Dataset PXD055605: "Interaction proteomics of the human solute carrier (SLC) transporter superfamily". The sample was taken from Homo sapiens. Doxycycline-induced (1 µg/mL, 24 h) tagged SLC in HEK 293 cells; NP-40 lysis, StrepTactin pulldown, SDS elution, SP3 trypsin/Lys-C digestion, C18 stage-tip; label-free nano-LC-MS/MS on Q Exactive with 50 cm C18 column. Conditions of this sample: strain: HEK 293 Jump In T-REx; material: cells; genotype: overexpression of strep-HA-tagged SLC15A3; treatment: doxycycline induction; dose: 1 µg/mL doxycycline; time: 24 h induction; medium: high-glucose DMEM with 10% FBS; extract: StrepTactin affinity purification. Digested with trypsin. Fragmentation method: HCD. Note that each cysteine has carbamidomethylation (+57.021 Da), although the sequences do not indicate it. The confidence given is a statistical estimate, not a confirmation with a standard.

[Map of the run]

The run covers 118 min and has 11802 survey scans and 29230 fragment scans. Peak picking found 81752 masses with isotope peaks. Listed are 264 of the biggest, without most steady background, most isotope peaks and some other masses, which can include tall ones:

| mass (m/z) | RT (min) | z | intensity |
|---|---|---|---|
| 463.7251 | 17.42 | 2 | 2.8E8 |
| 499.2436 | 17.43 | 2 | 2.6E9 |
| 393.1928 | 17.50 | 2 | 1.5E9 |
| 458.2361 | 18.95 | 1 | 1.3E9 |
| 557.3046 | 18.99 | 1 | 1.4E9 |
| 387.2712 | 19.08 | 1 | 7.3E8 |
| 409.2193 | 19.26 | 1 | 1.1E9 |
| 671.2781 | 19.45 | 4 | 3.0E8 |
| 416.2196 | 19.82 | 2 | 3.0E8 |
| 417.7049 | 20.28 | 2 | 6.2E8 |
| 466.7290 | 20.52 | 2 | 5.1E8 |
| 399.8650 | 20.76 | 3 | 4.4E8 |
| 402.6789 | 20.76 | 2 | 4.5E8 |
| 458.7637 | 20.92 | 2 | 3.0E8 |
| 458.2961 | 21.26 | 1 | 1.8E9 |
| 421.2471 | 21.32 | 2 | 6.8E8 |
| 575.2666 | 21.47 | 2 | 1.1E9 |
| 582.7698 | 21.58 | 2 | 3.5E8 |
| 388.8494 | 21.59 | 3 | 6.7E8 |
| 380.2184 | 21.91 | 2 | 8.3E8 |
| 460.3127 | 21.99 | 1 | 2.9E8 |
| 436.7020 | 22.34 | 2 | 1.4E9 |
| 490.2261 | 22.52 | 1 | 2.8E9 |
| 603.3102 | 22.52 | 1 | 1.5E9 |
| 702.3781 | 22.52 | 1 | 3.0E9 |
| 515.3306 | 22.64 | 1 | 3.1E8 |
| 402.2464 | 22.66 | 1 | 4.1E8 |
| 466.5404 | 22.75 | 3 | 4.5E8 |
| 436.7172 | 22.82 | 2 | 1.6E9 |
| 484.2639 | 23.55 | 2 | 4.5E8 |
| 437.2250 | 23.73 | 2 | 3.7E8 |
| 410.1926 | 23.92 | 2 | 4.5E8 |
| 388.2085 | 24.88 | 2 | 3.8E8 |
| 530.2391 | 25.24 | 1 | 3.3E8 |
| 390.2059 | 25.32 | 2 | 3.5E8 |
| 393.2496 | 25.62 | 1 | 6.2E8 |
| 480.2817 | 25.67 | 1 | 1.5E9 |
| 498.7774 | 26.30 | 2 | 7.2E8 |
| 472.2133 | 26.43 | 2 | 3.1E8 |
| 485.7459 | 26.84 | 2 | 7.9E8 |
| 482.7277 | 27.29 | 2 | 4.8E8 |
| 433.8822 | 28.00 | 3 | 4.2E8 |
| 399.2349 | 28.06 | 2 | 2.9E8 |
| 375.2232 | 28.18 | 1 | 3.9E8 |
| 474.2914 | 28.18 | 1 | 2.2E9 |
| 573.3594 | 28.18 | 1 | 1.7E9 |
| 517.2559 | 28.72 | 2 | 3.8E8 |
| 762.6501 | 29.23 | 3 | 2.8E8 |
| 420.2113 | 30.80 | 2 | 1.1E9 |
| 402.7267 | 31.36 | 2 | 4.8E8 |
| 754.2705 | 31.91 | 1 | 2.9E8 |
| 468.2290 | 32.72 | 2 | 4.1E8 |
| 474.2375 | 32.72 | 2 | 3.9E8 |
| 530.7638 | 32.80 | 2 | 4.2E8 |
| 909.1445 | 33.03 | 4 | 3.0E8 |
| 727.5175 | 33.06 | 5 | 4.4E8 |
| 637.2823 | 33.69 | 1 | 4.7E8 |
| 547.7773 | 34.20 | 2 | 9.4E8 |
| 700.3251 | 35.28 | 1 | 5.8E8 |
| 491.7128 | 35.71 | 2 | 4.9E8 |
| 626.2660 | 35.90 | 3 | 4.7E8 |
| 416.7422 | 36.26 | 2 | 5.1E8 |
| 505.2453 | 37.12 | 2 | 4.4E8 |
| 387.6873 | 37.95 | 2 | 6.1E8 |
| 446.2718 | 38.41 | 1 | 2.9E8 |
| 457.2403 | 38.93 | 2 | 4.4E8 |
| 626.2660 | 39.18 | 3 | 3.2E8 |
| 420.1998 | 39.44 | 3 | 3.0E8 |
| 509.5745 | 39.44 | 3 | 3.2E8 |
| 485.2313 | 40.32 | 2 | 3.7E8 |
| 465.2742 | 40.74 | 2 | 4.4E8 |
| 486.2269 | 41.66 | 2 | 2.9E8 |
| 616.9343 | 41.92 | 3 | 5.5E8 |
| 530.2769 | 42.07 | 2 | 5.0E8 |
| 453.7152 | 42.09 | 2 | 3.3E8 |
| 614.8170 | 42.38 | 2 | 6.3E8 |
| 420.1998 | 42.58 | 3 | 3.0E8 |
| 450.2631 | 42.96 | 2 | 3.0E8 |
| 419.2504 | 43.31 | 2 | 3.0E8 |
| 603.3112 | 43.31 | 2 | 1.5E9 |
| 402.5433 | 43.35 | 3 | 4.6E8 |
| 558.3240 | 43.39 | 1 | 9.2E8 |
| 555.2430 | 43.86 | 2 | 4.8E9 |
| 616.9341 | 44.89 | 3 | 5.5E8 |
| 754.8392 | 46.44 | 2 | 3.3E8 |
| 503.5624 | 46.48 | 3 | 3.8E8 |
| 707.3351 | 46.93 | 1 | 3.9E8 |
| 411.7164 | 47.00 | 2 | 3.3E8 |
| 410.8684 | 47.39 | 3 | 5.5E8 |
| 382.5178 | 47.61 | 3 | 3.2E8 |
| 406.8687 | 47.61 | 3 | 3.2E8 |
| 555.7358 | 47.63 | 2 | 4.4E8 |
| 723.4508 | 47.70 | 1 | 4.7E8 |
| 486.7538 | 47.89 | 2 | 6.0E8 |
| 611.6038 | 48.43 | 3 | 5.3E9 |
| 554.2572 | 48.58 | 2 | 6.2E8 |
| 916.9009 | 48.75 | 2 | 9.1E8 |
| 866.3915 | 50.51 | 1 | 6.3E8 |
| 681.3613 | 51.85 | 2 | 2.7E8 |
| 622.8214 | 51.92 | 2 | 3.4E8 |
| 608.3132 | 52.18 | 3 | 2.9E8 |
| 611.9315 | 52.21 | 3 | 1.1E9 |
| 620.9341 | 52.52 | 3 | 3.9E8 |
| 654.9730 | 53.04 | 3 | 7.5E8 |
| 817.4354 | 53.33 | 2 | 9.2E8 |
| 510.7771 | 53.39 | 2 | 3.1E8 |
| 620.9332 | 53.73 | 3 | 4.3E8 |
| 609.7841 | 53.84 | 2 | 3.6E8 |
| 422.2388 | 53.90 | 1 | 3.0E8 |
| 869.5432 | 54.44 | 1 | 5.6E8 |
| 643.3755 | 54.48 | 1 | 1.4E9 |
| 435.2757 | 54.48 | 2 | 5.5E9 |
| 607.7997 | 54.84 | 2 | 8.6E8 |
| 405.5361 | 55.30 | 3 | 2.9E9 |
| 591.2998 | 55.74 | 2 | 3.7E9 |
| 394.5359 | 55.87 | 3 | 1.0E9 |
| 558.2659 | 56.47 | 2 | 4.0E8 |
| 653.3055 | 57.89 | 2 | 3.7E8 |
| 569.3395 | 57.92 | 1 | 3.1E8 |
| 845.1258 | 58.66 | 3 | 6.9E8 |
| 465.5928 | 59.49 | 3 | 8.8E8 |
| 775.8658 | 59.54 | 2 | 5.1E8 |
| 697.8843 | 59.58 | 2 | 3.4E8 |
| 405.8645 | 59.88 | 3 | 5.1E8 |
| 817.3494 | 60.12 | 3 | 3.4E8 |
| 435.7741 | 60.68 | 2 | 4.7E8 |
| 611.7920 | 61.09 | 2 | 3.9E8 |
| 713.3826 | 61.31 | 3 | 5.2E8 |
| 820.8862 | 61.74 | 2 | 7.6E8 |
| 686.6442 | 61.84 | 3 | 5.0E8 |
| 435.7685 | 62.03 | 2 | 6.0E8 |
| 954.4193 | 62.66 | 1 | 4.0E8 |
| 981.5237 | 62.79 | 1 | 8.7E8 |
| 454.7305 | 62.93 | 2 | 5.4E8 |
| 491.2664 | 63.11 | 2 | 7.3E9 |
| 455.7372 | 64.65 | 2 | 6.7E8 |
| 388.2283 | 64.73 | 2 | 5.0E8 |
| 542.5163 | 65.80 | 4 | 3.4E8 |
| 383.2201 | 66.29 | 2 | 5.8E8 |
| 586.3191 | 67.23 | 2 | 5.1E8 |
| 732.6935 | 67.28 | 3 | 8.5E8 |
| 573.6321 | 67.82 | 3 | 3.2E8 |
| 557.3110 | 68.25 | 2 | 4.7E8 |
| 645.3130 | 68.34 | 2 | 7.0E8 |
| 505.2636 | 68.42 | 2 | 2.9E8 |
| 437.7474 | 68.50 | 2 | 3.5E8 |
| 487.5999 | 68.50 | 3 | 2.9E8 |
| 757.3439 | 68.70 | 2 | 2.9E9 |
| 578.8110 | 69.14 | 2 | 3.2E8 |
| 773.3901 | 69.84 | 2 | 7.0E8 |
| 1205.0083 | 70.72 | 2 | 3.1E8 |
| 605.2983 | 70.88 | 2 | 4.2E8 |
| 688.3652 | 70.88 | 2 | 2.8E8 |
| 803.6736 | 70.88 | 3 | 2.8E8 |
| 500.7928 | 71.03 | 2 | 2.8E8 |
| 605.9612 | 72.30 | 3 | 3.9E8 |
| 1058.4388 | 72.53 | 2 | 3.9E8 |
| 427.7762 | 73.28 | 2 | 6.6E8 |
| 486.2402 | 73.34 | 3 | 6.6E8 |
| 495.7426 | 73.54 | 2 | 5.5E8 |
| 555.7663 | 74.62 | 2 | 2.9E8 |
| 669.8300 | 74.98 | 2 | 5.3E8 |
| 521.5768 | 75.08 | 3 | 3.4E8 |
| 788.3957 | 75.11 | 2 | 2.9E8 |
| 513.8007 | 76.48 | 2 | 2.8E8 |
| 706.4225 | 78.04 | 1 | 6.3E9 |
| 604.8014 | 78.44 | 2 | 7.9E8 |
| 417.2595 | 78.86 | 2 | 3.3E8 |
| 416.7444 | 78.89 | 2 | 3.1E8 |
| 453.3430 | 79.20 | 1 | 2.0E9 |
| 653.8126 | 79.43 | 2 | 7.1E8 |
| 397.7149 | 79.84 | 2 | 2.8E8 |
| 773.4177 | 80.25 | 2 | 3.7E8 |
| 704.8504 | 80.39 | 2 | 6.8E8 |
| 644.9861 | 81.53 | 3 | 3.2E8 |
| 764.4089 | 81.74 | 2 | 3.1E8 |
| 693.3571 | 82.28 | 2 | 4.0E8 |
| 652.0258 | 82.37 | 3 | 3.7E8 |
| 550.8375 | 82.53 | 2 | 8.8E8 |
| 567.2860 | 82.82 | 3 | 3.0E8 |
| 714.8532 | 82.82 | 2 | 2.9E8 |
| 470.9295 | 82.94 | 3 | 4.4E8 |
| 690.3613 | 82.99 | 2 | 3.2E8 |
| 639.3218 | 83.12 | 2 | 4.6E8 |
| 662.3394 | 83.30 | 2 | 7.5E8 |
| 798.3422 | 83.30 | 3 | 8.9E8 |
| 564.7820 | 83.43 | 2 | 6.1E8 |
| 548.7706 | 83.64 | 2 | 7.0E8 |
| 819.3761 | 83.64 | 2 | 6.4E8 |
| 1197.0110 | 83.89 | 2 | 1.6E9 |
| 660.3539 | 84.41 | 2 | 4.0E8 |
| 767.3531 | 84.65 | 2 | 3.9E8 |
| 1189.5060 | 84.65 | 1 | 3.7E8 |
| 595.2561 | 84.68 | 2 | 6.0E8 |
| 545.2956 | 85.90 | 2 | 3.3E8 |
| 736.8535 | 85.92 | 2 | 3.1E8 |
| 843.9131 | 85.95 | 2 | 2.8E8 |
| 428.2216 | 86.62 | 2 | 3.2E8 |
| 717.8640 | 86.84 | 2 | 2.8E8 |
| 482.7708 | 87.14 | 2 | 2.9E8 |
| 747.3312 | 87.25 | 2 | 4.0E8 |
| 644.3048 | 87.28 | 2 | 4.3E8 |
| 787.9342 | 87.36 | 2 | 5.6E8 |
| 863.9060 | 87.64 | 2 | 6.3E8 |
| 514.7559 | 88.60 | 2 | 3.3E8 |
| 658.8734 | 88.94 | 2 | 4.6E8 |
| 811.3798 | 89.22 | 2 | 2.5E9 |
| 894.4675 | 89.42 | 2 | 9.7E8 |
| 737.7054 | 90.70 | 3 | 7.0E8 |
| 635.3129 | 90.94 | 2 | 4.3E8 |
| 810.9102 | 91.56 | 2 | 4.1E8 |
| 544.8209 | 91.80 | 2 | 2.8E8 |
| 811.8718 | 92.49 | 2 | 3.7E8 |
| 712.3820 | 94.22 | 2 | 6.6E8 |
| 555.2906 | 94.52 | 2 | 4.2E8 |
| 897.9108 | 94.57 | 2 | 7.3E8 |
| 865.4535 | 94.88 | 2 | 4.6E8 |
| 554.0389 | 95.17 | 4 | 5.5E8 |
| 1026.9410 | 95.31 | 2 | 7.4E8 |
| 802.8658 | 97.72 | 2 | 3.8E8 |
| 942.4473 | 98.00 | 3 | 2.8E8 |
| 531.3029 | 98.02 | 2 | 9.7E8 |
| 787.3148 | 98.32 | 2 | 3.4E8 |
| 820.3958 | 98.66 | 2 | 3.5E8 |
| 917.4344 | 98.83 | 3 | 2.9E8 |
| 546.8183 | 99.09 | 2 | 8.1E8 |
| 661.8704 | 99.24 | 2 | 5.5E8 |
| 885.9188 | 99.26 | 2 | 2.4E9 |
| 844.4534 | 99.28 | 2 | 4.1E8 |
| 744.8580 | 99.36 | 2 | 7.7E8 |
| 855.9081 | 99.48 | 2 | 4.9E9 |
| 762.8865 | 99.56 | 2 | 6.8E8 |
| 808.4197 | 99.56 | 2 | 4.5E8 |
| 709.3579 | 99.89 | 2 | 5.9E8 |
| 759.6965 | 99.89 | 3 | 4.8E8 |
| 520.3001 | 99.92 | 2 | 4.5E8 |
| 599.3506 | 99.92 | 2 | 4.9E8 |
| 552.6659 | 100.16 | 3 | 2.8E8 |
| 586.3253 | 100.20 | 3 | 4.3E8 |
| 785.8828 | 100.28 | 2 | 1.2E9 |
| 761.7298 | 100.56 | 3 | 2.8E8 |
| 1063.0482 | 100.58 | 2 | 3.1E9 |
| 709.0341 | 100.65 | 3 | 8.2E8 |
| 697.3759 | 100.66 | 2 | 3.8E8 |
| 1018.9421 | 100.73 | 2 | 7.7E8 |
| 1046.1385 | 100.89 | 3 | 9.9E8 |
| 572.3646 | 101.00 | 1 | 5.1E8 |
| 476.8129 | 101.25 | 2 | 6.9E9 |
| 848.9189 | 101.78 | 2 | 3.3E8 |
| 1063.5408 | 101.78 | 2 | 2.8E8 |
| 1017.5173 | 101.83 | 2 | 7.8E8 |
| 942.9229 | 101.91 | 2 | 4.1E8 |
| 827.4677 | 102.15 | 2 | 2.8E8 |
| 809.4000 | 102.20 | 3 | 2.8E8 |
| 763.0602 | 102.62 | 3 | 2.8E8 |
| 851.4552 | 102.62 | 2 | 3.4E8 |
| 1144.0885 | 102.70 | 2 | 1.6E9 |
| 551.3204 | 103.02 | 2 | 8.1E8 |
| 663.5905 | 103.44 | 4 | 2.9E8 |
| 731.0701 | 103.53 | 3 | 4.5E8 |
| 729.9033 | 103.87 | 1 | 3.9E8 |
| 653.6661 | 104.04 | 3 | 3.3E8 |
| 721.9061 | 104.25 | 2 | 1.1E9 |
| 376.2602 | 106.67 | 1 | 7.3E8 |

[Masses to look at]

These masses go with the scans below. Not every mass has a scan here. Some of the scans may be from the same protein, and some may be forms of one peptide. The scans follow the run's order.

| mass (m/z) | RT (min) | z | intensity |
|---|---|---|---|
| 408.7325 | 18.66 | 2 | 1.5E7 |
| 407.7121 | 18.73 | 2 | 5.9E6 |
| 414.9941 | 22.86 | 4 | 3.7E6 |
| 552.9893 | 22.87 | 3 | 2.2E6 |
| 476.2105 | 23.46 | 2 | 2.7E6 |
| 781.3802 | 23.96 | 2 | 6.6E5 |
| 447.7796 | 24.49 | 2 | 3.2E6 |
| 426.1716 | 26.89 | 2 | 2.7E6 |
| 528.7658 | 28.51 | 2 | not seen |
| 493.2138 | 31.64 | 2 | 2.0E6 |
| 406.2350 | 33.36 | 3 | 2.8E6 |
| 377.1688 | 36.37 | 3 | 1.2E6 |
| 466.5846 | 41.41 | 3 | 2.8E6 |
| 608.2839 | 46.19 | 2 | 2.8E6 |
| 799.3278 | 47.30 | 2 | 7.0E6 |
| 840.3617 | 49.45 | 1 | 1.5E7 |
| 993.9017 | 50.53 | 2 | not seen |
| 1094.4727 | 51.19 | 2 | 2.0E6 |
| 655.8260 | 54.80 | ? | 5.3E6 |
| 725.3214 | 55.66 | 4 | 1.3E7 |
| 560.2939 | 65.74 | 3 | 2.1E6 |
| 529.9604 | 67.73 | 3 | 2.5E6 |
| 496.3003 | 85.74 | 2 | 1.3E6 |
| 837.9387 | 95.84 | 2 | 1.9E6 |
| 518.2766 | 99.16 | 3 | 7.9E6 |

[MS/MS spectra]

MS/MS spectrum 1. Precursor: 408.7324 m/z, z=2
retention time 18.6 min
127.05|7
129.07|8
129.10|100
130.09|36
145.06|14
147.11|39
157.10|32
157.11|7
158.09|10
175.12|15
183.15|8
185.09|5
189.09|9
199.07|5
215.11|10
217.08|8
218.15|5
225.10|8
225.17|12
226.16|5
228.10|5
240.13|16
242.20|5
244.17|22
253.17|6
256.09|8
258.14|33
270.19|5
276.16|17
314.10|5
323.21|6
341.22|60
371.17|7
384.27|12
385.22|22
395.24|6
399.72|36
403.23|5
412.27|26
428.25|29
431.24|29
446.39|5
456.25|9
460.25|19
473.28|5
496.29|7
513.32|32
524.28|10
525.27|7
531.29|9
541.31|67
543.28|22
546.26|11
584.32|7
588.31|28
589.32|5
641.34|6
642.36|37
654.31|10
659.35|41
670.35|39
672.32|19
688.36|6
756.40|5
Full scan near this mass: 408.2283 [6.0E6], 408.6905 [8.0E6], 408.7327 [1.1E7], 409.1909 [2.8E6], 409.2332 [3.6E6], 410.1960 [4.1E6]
Interpreted peaks: {"157.11": "y1-H2O", "158.09": "y1-NH3", "175.12": "y1", "215.11": "y2-NH3", "242.20": "a2", "253.17": "b2-NH3", "270.19": "b2", "385.22": "b3", "399.72": "parent-NH3 2+", "431.24": "y4", "456.25": "b4", "546.26": "y5", "584.32": "b5", "641.34": "b6", "659.35": "y6"}
Interpretation: RLDAQGR selected as M+1 (probable, 90%)

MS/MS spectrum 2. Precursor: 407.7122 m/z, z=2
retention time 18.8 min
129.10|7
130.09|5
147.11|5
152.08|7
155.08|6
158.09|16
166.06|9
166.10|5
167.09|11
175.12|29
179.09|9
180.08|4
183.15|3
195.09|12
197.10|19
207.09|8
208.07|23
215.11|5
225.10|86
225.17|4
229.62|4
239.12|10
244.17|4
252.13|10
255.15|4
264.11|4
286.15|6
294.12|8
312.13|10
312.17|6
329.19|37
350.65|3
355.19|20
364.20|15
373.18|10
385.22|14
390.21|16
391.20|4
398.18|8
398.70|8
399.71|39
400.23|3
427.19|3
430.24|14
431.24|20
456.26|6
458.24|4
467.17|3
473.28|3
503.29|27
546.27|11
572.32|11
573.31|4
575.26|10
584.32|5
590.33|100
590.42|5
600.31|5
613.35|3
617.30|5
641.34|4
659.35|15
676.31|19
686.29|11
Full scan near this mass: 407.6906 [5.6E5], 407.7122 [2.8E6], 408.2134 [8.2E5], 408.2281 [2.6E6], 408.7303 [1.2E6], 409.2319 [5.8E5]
Interpreted peaks: {"158.09": "y1-NH3", "175.12": "y1", "197.10": "a2", "207.09": "b2-H2O", "225.10": "b2", "286.15": "y3-NH3", "294.12": "b3-H2O", "312.13": "b3", "355.19": "y7-H2O 2+", "364.20": "y7 2+", "373.18": "y4-NH3", "390.21": "y4", "398.70": "parent-H2O 2+", "503.29": "y5", "572.32": "y6-H2O", "590.33": "y6"}
Interpretation: SHSLSGAR (secure, 99%)

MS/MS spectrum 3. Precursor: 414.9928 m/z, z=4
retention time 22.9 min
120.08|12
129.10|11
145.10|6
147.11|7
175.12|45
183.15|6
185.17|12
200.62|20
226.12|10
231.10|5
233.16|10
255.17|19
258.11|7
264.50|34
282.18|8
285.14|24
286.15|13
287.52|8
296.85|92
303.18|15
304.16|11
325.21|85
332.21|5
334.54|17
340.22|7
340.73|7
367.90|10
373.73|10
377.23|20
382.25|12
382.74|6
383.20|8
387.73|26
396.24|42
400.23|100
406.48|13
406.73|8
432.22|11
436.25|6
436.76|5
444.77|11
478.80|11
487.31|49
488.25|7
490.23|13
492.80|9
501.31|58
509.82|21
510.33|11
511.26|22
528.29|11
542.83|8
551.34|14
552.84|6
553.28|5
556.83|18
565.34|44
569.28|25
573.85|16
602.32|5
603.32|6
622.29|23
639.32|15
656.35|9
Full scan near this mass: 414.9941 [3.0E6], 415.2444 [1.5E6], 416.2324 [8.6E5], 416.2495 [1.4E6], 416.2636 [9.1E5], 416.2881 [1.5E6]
Interpreted peaks: {"175.12": "y1", "200.62": "y3 2+", "226.12": "internal-PQ", "264.50": "b6 3+", "286.15": "y2-NH3", "296.85": "b7 3+", "303.18": "y2", "332.21": "b5 2+", "334.54": "b8 3+", "377.23": "b9 3+", "383.20": "y3-NH3", "387.73": "b6-NH3 2+", "396.24": "b6 2+", "400.23": "y3", "436.25": "b7-NH3 2+", "444.77": "b7 2+", "492.80": "b8-NH3 2+", "501.31": "b8 2+", "511.26": "y4-NH3", "528.29": "y4", "556.83": "b9-NH3 2+", "565.34": "b9 2+", "639.32": "y5-NH3", "656.35": "y5"}
Interpretation: RRRPPQPIQQPQR (secure, 99%)

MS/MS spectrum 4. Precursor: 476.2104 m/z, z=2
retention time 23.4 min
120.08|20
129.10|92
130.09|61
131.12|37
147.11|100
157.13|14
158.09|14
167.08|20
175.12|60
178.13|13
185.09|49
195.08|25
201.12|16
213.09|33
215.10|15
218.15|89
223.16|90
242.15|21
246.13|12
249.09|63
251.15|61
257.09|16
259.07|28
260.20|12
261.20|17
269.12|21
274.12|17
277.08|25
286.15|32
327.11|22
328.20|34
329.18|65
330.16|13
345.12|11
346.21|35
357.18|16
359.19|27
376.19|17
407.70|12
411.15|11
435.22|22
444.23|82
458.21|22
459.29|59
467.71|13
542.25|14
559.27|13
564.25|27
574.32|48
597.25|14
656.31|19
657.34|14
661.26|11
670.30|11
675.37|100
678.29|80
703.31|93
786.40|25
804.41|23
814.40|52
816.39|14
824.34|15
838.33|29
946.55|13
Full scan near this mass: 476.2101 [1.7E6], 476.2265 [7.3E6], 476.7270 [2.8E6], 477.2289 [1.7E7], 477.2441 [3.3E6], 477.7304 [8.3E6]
Interpreted peaks: {"158.09": "y1-NH3", "175.12": "y1", "246.13": "a2", "274.12": "b2", "376.19": "y3", "411.15": "y7-NH3 2+", "564.25": "y5", "661.26": "y6-NH3", "678.29": "y6", "838.33": "y7"}
Interpretation: LCNGMSNR (probable, 90%)

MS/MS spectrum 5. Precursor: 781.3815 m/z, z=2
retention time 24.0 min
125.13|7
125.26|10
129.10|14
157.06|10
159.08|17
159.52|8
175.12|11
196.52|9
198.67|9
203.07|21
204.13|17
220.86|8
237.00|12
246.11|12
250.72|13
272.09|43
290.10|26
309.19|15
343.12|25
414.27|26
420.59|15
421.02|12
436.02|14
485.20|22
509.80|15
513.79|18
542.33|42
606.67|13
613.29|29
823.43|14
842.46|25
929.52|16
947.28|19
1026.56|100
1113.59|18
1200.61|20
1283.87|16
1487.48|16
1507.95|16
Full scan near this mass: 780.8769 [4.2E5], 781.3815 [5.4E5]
Interpreted peaks: {"159.08": "internal-SA", "203.07": "b2", "204.13": "y2", "246.11": "internal-SAS", "272.09": "b3-H2O", "290.10": "b3", "343.12": "b4-H2O", "414.27": "y4", "485.20": "internal-PSGGAD", "513.79": "y11 2+", "842.46": "y9", "929.52": "y10", "1026.56": "y11", "1113.59": "y12", "1200.61": "y13"}
Interpretation: SDSASSPSGGADKPLKG selected as M+1 (secure, 99%)

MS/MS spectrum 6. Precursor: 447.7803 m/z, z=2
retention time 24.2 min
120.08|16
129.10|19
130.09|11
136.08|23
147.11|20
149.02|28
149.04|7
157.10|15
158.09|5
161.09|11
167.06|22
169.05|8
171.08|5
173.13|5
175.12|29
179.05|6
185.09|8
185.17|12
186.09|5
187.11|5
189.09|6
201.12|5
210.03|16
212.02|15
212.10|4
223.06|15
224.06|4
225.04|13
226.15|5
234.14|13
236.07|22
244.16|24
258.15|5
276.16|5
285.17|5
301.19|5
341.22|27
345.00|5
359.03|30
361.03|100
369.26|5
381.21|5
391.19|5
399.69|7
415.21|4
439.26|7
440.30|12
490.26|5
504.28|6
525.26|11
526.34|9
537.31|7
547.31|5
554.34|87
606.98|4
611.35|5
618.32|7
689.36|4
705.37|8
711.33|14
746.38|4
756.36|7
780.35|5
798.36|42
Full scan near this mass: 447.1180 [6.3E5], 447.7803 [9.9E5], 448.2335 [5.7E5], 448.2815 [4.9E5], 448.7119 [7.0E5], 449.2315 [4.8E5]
Interpreted peaks: {"129.10": "y1-H2O", "130.09": "y1-NH3", "147.11": "y1", "226.15": "y2-H2O", "244.16": "y2", "341.22": "y3", "369.26": "b3", "439.26": "parent-NH3 2+", "440.30": "b4", "526.34": "a5", "537.31": "b5-NH3", "554.34": "b5"}
Interpretation: RVIANPPK (secure, 99%)

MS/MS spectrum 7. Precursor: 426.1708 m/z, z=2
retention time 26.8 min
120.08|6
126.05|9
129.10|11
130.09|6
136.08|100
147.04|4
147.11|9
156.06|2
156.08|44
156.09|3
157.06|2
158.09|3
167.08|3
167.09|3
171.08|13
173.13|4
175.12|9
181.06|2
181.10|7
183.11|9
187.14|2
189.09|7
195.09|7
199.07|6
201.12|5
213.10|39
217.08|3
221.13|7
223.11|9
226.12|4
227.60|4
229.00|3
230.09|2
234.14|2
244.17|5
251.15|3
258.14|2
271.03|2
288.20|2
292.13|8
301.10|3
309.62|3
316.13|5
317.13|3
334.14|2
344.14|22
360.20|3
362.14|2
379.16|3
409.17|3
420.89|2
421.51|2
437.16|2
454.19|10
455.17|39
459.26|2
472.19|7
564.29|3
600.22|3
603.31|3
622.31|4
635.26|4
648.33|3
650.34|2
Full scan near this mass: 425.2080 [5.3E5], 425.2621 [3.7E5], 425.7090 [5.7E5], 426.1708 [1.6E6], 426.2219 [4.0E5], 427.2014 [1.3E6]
Interpreted peaks: {"136.08": "imm(Y)", "156.08": "y1", "189.09": "a2", "195.09": "y2-H2O", "199.07": "b2-H2O", "213.10": "y2", "217.08": "b2", "292.13": "internal-YQ", "309.62": "y5-NH3 2+", "317.13": "internal-QMG", "344.14": "y3", "362.14": "b3-H2O", "379.16": "internal-SYQ", "454.19": "y4-H2O", "455.17": "y4-NH3", "472.19": "y4", "635.26": "y5"}
Interpretation: ESYQMGH (secure, 98%)

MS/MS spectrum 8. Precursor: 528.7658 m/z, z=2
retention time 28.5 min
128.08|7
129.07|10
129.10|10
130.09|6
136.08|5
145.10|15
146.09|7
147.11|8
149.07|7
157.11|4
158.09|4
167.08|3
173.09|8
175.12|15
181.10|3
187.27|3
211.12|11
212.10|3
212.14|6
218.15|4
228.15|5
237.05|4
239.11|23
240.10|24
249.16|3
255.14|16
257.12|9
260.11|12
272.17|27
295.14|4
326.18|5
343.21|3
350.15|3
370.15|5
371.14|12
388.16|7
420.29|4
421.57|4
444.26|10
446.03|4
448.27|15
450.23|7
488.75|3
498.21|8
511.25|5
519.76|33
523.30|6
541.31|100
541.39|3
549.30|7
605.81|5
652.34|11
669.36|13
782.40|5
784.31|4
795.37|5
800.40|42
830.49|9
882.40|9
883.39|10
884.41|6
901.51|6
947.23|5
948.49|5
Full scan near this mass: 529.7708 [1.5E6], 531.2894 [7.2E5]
Interpreted peaks: {"145.10": "internal-TA-CO", "157.11": "y1-H2O", "158.09": "y1-NH3", "173.09": "internal-TA", "175.12": "y1", "239.11": "b2-H2O", "240.10": "b2-NH3", "255.14": "y2-NH3", "257.12": "b2", "260.11": "internal-QM", "272.17": "y2", "326.18": "y3-NH3", "343.21": "y3", "370.15": "b3-H2O", "371.14": "b3-NH3", "388.16": "b3", "444.26": "y4", "498.21": "b4-H2O", "519.76": "parent-H2O 2+", "523.30": "y5-H2O", "541.31": "y5", "652.34": "y6-NH3", "669.36": "y6", "782.40": "y7-H2O", "800.40": "y7"}
Interpretation: QQMQPTAPR (secure, 99%)

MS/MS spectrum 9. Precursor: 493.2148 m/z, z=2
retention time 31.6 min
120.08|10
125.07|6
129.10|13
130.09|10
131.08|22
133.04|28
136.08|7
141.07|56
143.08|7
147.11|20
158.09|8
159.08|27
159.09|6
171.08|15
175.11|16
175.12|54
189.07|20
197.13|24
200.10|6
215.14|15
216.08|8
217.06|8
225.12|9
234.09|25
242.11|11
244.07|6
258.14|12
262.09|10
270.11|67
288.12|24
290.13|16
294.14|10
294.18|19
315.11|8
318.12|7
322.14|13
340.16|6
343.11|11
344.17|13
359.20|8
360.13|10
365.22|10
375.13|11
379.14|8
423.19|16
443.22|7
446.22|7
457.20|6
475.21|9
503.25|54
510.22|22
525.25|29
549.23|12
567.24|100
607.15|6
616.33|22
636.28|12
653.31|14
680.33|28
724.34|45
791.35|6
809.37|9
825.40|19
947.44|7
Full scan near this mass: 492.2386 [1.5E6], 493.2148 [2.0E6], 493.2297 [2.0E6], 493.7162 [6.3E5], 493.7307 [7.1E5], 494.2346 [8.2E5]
Interpreted peaks: {"120.08": "imm(F)", "129.10": "y1-H2O", "130.09": "y1-NH3", "133.04": "a1", "147.11": "y1", "234.09": "a2", "244.07": "b2-H2O", "262.09": "b2", "294.18": "y2", "315.11": "b3-H2O", "360.13": "internal-AQC", "365.22": "y3", "379.14": "internal-CAF", "525.25": "y4", "636.28": "y5-NH3", "653.31": "y5", "724.34": "y6", "825.40": "y7"}
Interpretation: CTAQCAFK (secure, 99%)

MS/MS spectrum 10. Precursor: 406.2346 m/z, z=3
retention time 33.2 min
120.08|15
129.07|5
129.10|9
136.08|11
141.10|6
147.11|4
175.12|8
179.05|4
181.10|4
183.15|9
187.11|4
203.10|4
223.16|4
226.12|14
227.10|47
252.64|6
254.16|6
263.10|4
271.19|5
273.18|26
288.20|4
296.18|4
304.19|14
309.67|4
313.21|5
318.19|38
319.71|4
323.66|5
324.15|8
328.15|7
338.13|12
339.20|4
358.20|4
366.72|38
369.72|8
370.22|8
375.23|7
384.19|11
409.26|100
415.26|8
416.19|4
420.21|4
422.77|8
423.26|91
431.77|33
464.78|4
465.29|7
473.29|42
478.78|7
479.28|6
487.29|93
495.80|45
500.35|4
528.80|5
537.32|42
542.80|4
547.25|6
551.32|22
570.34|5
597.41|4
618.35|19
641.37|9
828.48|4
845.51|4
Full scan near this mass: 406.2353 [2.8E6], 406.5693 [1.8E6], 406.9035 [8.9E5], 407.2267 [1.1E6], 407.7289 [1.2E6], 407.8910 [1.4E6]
Interpreted peaks: {"226.12": "y2-H2O", "227.10": "y2-NH3", "254.16": "b4 2+", "296.18": "b2-NH3", "309.67": "b5-NH3 2+", "313.21": "b2", "318.19": "b5 2+", "339.20": "internal-QPI", "358.20": "b6-NH3 2+", "366.72": "b6 2+", "423.26": "b7 2+", "478.78": "b8-NH3 2+", "487.29": "b8 2+", "542.80": "b9-NH3 2+", "551.32": "b9 2+", "618.35": "b5-NH3", "828.48": "b7-NH3", "845.51": "b7"}
Interpretation: RRPPQPIQQP (secure, 99%)

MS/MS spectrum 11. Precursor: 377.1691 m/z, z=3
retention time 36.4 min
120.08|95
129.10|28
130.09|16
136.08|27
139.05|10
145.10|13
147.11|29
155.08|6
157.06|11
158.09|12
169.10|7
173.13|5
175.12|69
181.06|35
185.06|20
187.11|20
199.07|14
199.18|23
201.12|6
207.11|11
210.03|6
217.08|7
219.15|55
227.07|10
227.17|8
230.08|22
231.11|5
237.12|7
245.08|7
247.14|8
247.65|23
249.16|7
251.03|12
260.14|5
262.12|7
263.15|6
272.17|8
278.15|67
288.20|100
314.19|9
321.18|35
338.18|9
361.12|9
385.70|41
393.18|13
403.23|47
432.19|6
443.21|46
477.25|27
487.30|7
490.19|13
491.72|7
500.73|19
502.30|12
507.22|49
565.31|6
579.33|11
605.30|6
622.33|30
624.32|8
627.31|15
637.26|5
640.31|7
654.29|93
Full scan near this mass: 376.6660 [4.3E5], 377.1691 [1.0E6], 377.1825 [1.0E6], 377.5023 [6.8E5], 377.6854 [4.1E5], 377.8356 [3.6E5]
Interpreted peaks: {"120.08": "imm(F)", "136.08": "imm(Y)", "158.09": "y1-NH3", "175.12": "y1", "217.08": "a2", "227.07": "b2-H2O", "245.08": "b2", "247.65": "y3 2+", "314.19": "y2-NH3", "321.18": "y4 2+", "385.70": "y5 2+", "443.21": "y6 2+", "477.25": "y3-NH3", "491.72": "y7-H2O 2+", "500.73": "y7 2+", "624.32": "y4-NH3"}
Interpretation: EDDEFYRR (secure, 99%)

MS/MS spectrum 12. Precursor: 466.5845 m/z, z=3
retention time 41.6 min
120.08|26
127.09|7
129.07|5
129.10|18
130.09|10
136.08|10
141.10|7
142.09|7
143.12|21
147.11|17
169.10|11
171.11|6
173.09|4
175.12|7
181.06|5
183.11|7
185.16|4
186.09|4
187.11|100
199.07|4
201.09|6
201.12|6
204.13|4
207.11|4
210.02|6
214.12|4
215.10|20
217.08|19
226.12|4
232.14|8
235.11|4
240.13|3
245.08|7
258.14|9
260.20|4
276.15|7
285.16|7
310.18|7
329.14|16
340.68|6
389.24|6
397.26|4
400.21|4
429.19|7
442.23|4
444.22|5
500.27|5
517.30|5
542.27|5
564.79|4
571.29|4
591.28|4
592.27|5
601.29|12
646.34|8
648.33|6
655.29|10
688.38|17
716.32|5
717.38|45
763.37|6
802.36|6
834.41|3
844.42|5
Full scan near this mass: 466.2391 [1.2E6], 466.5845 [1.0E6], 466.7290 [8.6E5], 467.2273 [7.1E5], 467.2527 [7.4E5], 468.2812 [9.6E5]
Interpreted peaks: {"129.10": "y1-H2O", "130.09": "y1-NH3", "143.12": "a2", "147.11": "y1", "171.11": "b2", "187.11": "y2-NH3", "204.13": "y2", "285.16": "internal-VNA", "564.79": "y11 2+", "601.29": "y6", "716.32": "y7", "844.42": "y8"}
Interpretation: GIVNAVKDPDANGK (secure, 99%)

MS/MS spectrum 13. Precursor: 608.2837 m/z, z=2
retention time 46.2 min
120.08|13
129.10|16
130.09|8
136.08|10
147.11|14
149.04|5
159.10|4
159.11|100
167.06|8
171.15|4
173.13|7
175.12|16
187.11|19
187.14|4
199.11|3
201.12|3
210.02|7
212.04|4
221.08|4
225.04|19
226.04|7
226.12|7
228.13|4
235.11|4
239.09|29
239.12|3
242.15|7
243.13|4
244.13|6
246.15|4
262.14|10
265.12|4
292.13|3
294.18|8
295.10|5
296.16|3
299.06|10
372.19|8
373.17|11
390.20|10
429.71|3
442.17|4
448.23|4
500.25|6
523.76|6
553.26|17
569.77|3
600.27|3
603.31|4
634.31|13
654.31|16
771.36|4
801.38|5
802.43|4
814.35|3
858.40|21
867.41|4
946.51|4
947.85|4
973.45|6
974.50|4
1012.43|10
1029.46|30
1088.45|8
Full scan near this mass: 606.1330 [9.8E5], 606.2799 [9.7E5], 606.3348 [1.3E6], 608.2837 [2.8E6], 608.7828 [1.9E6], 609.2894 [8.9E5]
Interpreted peaks: {"120.08": "imm(F)", "129.10": "y1-H2O", "130.09": "y1-NH3", "136.08": "imm(Y)", "147.11": "y1", "159.11": "a2", "187.11": "b2", "226.12": "b3-H2O", "244.13": "b3", "262.14": "y2", "265.12": "internal-TY", "292.13": "internal-YQ", "372.19": "y3-H2O", "373.17": "y3-NH3", "390.20": "y3", "429.71": "y7 2+", "553.26": "y4", "654.31": "y5", "801.38": "y6", "858.40": "y7", "1012.43": "y9-NH3", "1029.46": "y9"}
Interpretation: SVGNGFTYQDK (secure, 99%)

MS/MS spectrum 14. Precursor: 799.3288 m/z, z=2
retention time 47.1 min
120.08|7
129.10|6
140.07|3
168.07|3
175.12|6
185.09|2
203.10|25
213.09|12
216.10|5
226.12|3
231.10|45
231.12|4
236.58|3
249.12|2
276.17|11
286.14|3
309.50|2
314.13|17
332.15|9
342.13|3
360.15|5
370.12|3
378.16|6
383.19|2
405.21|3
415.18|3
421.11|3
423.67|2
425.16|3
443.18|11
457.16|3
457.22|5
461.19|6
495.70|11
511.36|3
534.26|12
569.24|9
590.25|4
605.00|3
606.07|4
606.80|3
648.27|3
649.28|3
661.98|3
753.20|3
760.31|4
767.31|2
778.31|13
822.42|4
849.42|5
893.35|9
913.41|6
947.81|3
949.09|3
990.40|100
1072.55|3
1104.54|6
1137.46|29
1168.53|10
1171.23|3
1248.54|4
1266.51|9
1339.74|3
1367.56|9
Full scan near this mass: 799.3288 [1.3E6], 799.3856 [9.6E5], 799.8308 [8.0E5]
Interpreted peaks: {"120.08": "imm(F)", "175.12": "y1", "203.10": "a2", "213.09": "b2-H2O", "231.10": "b2", "276.17": "y2", "314.13": "b3-H2O", "332.15": "b3", "342.13": "internal-PDE", "360.15": "internal-FPD", "378.16": "internal-TEF", "405.21": "y3", "443.18": "b4-H2O", "457.16": "internal-PDED", "461.19": "b4", "495.70": "y8 2+", "534.26": "y4", "569.24": "y9 2+", "590.25": "b5-H2O", "649.28": "y5", "760.31": "y6-H2O", "778.31": "y6", "893.35": "y7", "990.40": "y8", "1137.46": "y9", "1266.51": "y10", "1367.56": "y11"}
Interpretation: TETEFPDEDEETR (secure, 99%)

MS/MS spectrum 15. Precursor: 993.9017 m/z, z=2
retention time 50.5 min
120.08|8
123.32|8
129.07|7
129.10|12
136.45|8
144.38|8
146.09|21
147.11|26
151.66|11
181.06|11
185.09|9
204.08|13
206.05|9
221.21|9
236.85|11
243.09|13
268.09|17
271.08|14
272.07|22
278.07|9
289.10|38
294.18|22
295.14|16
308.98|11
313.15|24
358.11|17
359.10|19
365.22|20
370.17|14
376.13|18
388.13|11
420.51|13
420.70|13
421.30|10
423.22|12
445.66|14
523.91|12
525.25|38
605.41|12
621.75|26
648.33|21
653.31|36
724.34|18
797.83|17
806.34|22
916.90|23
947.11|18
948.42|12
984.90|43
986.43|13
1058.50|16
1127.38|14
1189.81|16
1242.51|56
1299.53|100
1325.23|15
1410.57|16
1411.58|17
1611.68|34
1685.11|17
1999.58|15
Relative to scan 9, this peptide measures about 1001.37 Da heavier. Recurring here: scan 9's y1, y2, y3, y4, y5 and y6.
Interpreted peaks: {"120.08": "imm(F)", "129.10": "y1-H2O", "147.11": "y1", "185.09": "internal-SP", "271.08": "b2-H2O", "272.07": "b2-NH3", "289.10": "b2", "294.18": "y2", "295.14": "internal-PSQ-H2O", "313.15": "internal-PSQ", "358.11": "b3-H2O", "359.10": "b3-NH3", "365.22": "y3", "370.17": "internal-PSQG", "376.13": "b3", "525.25": "y4", "621.75": "y10 2+", "653.31": "y5", "724.34": "y6", "797.83": "y14-NH3 2+", "806.34": "y14 2+", "984.90": "parent-H2O 2+", "1242.51": "y10", "1299.53": "y11", "1410.57": "y12-NH3", "1411.58": "y12-NH3 iso1", "1611.68": "y14"}
Interpretation: QCSPSQGPCCTAQCAFK (secure, 99%)

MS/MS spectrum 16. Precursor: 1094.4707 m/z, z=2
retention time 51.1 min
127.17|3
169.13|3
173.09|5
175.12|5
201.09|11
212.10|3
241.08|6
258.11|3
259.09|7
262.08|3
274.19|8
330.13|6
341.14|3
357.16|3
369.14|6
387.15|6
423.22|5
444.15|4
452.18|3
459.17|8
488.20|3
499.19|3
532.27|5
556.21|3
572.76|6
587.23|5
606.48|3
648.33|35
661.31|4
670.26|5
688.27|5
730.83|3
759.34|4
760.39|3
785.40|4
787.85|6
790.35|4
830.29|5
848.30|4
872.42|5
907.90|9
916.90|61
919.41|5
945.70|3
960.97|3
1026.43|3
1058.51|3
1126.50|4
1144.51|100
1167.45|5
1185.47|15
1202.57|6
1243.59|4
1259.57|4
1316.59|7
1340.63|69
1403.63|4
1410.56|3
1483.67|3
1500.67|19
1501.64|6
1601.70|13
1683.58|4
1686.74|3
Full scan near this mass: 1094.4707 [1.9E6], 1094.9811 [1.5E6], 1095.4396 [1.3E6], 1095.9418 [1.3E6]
Interpreted peaks: {"173.09": "a2", "175.12": "y1", "201.09": "b2", "241.08": "internal-EE-H2O", "258.11": "internal-EQ", "259.09": "internal-EE", "262.08": "internal-TC", "274.19": "y2", "330.13": "b3", "357.16": "internal-CPV", "369.14": "internal-EEQ-H2O", "387.15": "internal-EEQ", "459.17": "b4", "488.20": "internal-EEQT", "532.27": "y4", "572.76": "y9 2+", "587.23": "b5", "661.31": "y5", "670.26": "b6-H2O", "688.27": "b6", "790.35": "y6", "830.29": "b7-H2O", "848.30": "b7", "919.41": "y7", "1026.43": "b9-H2O", "1126.50": "y9-H2O", "1144.51": "y9", "1243.59": "y10", "1340.63": "y11", "1483.67": "y12-NH3", "1500.67": "y12", "1601.70": "y13"}
Interpretation: AEEEQTCPVPQEEEEEVR (secure, 99%)

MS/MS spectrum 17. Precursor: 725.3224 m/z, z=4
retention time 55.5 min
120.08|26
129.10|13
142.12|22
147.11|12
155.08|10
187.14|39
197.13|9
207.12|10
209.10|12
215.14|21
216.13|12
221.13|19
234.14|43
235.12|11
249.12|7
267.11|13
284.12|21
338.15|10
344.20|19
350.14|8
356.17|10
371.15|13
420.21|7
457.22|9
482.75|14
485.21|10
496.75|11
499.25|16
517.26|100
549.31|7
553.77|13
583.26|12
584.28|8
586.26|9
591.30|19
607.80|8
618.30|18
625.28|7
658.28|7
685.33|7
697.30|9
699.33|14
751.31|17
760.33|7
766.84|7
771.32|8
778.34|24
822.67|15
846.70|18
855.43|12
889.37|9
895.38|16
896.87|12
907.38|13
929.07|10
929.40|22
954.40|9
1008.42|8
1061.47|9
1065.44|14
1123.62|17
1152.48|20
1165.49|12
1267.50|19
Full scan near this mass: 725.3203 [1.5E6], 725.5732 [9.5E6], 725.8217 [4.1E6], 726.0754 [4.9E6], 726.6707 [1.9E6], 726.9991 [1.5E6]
Interpreted peaks: {"120.08": "imm(F)", "129.10": "y1-H2O", "147.11": "y1", "155.08": "internal-PG", "187.14": "a2", "197.13": "b2-H2O", "207.12": "internal-PH-CO", "209.10": "internal-AH", "215.14": "b2", "216.13": "y2-H2O", "221.13": "internal-TF-CO", "234.14": "y2", "235.12": "internal-PH", "249.12": "internal-TF", "267.11": "internal-HE", "284.12": "internal-PGE", "338.15": "internal-AHE", "344.20": "b3-H2O", "350.14": "internal-PHD", "356.17": "internal-FAH", "371.15": "internal-PGES", "420.21": "y4", "457.22": "internal-TFAH", "485.21": "internal-FAHE", "496.75": "b9 2+", "499.25": "y5-H2O", "517.26": "y5", "553.77": "b10 2+", "618.30": "y6", "699.33": "b13 2+", "751.31": "y14 2+", "760.33": "y7-H2O", "778.34": "y7", "822.67": "y23 3+", "855.43": "b8", "889.37": "y8-H2O", "895.38": "y25 3+", "896.87": "y17 2+", "907.38": "y8", "929.07": "y26 3+", "929.40": "y26 3+ iso1", "1008.42": "y9", "1065.44": "y10", "1152.48": "y11", "1267.50": "y12"}
Interpretation: ITFAHEVGHNFGSPHDSGTECTPGESK (secure, 99%)

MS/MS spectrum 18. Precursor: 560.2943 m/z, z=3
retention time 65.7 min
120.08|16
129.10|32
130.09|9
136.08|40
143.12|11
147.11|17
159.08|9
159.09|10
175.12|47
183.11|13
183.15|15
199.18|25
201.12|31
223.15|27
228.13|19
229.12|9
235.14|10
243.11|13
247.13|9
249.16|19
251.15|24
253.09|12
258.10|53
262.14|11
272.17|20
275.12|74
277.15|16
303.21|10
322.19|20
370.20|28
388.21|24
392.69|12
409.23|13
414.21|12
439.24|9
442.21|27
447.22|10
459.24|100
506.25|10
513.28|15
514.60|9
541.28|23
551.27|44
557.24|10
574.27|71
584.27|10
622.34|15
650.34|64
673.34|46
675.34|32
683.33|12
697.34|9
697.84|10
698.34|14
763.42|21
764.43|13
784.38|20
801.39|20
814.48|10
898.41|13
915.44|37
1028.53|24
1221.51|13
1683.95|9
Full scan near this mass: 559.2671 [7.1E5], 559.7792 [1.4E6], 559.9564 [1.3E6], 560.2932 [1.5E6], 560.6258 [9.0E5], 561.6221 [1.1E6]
Interpreted peaks: {"120.08": "imm(F)", "136.08": "imm(Y)", "175.12": "y1", "223.15": "internal-HI-CO", "228.13": "internal-LN", "243.11": "internal-NQ", "247.13": "a2", "249.16": "internal-IY-CO", "251.15": "internal-HI", "253.09": "internal-DH", "275.12": "b2", "277.15": "internal-IY", "322.19": "y2", "370.20": "b3-H2O", "388.21": "b3", "392.69": "y6-NH3 2+", "414.21": "internal-HIY", "439.24": "b7 2+", "459.24": "y3", "506.25": "y8-NH3 2+", "513.28": "internal-HIYV", "551.27": "b4", "557.24": "y4-NH3", "574.27": "y4", "622.34": "a5", "650.34": "b5", "673.34": "y5", "763.42": "b6", "784.38": "y6-NH3", "801.39": "y6", "898.41": "y7-NH3", "915.44": "y7", "1028.53": "y8"}
Interpretation: HHIYVLNQVDHFR selected as M+1 (secure, 99%)

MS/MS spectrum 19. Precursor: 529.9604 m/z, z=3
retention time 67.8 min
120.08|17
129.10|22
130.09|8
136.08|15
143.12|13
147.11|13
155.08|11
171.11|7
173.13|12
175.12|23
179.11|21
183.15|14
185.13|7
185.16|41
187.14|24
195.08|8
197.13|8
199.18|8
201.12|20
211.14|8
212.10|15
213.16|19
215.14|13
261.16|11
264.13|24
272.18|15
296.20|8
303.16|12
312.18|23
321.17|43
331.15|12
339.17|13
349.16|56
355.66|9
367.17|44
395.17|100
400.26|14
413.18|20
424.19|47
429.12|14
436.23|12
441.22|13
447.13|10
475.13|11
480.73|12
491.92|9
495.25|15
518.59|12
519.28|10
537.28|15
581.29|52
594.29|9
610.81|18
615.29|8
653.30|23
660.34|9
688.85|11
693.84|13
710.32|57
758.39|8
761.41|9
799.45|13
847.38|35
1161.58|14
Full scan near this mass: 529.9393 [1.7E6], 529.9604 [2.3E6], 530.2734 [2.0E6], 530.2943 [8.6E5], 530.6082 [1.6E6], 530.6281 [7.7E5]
Interpreted peaks: {"129.10": "y1-H2O", "130.09": "y1-NH3", "147.11": "y1", "185.16": "a2", "213.16": "b2", "296.20": "b3-H2O", "581.29": "y10 2+", "615.29": "y5", "1161.58": "y10"}
Interpretation: VLTLPLQAHHAMEK (probable, 90%)
Apparently also in the isolation window: NPGVFLIHGPDEHR, 3+, precursor 529.94. Ions: y1 175.12, b2 212.10, y2 312.18, y3 441.22, y5 653.30, y6 710.32, y7 847.38

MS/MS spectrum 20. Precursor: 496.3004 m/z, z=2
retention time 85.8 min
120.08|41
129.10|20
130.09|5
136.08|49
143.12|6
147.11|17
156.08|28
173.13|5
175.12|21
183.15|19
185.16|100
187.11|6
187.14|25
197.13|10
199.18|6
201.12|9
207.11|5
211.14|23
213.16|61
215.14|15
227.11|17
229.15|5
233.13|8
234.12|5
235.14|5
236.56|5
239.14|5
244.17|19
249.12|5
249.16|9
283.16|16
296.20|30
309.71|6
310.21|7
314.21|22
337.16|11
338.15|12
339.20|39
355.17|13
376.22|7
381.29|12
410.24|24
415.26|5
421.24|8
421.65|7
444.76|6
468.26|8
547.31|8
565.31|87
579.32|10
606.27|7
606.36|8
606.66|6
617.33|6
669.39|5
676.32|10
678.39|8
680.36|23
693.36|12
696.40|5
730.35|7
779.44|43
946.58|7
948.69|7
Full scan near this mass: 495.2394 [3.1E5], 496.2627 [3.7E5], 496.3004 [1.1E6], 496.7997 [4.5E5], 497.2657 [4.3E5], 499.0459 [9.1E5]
Against scan 19, the neutral mass is about 596.27 Da lighter. The peaks in common include that scan's b2. Shifted by that mass, divided by the ion's charge: that scan's y10 to 565.31 (y5 here), y10 2+ to 283.16 (y5 2+ here).
Interpreted peaks: {"156.08": "y1", "183.15": "internal-LP-CO", "185.16": "a2", "187.14": "internal-LT-CO", "197.13": "internal-LT-H2O", "211.14": "internal-LP", "213.16": "b2", "215.14": "internal-LT", "227.11": "y2", "283.16": "y5 2+", "296.20": "b3-H2O", "314.21": "b3", "337.16": "y3-H2O", "338.15": "y3-NH3", "339.20": "internal-PLQ", "355.17": "y3", "410.24": "internal-PLQA", "468.26": "y4", "565.31": "y5", "678.39": "y6", "779.44": "y7"}
Interpretation: VLTLPLQAH (secure, 99%)

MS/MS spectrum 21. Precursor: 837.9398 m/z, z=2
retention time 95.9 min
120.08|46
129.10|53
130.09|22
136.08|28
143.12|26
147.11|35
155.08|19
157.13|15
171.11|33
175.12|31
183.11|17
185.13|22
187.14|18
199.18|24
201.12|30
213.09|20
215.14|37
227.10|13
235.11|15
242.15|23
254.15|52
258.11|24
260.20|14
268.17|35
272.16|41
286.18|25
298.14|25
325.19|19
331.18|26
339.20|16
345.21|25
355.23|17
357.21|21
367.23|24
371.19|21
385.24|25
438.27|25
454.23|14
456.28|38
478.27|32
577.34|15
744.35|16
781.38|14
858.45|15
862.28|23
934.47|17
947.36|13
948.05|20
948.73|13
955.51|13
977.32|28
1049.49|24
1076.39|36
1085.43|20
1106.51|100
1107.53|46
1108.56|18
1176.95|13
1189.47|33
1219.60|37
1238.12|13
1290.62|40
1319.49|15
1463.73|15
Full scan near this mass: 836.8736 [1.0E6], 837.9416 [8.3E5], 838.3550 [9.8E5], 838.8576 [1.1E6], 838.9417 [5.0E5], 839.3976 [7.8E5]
Interpreted peaks: {"129.10": "y1-H2O", "130.09": "y1-NH3", "143.12": "a2", "147.11": "y1", "171.11": "b2", "242.15": "internal-AIG", "254.15": "b3-H2O", "260.20": "y2", "268.17": "internal-TLA-H2O", "272.16": "b3", "286.18": "internal-TLA", "355.23": "internal-LAIG", "367.23": "b4-H2O", "385.24": "b4", "438.27": "b5-H2O", "456.28": "b5", "478.27": "y4", "577.34": "y5", "934.47": "y9", "1049.49": "y10", "1106.51": "y11", "1219.60": "y12", "1290.62": "y13"}
Interpretation: AVTLAIGDGANDVSMIK (secure, 99%)

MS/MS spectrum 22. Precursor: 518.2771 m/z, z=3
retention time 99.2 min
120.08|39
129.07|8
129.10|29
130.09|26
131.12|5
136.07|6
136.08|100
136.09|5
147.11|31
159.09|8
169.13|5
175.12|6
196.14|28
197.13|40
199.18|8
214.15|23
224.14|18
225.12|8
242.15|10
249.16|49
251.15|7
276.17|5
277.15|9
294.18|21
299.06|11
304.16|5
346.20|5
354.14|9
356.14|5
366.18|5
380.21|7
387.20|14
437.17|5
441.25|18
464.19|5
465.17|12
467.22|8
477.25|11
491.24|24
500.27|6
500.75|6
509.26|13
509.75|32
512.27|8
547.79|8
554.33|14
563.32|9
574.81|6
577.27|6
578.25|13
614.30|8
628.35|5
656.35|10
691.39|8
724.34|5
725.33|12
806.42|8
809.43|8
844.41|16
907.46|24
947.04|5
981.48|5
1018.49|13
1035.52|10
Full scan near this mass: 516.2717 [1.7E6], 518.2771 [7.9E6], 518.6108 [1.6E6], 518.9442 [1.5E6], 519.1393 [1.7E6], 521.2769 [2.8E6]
Interpreted peaks: {"120.08": "imm(F)", "129.10": "y1-H2O", "130.09": "y1-NH3", "136.08": "imm(Y)", "147.11": "y1", "214.15": "a2", "224.14": "b2-H2O", "225.12": "b2-NH3", "242.15": "b2", "251.15": "internal-HL", "276.17": "y2-H2O", "277.15": "y2-NH3", "294.18": "y2", "346.20": "y5 2+", "354.14": "internal-TDH", "366.18": "internal-DHL", "387.20": "b3-H2O", "441.25": "y3", "467.22": "internal-TDHL", "491.24": "b8-H2O 2+", "509.26": "y8-H2O 2+", "509.75": "y8-NH3 2+", "512.27": "parent-H2O 3+", "547.79": "b9-H2O 2+", "554.33": "y4", "574.81": "y9 2+", "628.35": "b5-H2O", "691.39": "y5", "806.42": "y6", "844.41": "b7-H2O", "907.46": "y7", "981.48": "b8-H2O", "1018.49": "y8-NH3", "1035.52": "y8"}
Interpretation: QLYIQTDHLFFK (secure, 99%)

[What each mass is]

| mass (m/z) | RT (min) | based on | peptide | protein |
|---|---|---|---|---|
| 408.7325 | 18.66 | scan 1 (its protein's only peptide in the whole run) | RLDAQGR selected as M+1 | TMEM184B (rests on one peptide) |
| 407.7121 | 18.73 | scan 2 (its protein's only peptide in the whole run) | SHSLSGAR | TMEM184B (rests on one peptide) |
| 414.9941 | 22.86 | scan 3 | RRRPPQPIQQPQR | ADAM10 |
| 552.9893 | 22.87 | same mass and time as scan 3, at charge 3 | RRRPPQPIQQPQR | ADAM10 |
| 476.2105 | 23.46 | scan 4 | LCNGMSNR | B4GALT7 |
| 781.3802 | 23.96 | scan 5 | SDSASSPSGGADKPLKG selected as M+1 | ATP8B2 |
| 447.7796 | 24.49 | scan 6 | RVIANPPK | ADIPOR1 |
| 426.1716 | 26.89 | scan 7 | ESYQMGH | ADAM10 |
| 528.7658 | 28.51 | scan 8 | QQMQPTAPR | RBM33 |
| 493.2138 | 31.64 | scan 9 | CTAQCAFK | ADAM10 |
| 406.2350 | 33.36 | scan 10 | RRPPQPIQQP | ADAM10 |
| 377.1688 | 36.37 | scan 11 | EDDEFYRR | B4GALT7 |
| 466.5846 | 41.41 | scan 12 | GIVNAVKDPDANGK | NDUFA9 |
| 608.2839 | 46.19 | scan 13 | SVGNGFTYQDK | ATP8B2 |
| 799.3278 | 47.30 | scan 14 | TETEFPDEDEETR | RBM33 |
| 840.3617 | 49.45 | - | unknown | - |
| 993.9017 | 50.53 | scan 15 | QCSPSQGPCCTAQCAFK | ADAM10 |
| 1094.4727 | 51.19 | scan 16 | AEEEQTCPVPQEEEEEVR | ADIPOR1 |
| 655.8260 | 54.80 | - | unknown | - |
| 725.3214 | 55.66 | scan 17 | ITFAHEVGHNFGSPHDSGTECTPGESK | ADAM10 |
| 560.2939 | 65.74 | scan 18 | HHIYVLNQVDHFR selected as M+1 | B4GALT7 |
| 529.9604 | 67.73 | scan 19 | VLTLPLQAHHAMEK | ADIPOR1 |
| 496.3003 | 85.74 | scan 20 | VLTLPLQAH | ADIPOR1 |
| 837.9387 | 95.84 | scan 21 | AVTLAIGDGANDVSMIK | ATP8B2 (or a close relative) |
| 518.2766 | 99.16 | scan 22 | QLYIQTDHLFFK | ADAM10 |

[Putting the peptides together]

- Scans 1 and 2: 2 peptides of Transmembrane protein 184B (TMEM184B, Q9Y519). These scans cover residues 323-329 and 386-393 of its 407 residues.
- Scans 3, 7, 9, 10, 15, 17 and 22: 7 peptides of Disintegrin and metalloproteinase domain-containing protein 10 (ADAM10, O14672). These scans cover residues 223-234, 379-405, 502-518, 722-734 and 739-745 of its 748 residues.
- Scans 4, 11 and 18: 3 peptides of Beta-1,4-galactosyltransferase 7 (B4GALT7, Q9UBV7). These scans cover residues 126-138, 213-220 and 227-234 of its 327 residues.
- Scans 5, 13 and 21: 3 peptides of Phospholipid-transporting ATPase ID (ATP8B2, P98198). These scans cover residues 745-755, 826-842 and 1193-1209 of its 1209 residues. 1 of the peptides could also come from a close relative.
- Scans 6, 16, 19 and 20: 4 peptides of Adiponectin receptor protein 1 (ADIPOR1, Q96A54). These scans cover residues 40-79 of its 375 residues.
- Scans 8 and 14: 2 peptides of RNA-binding protein 33 (RBM33, Q96EV2). These scans cover residues 696-704 and 776-788 of its 1170 residues.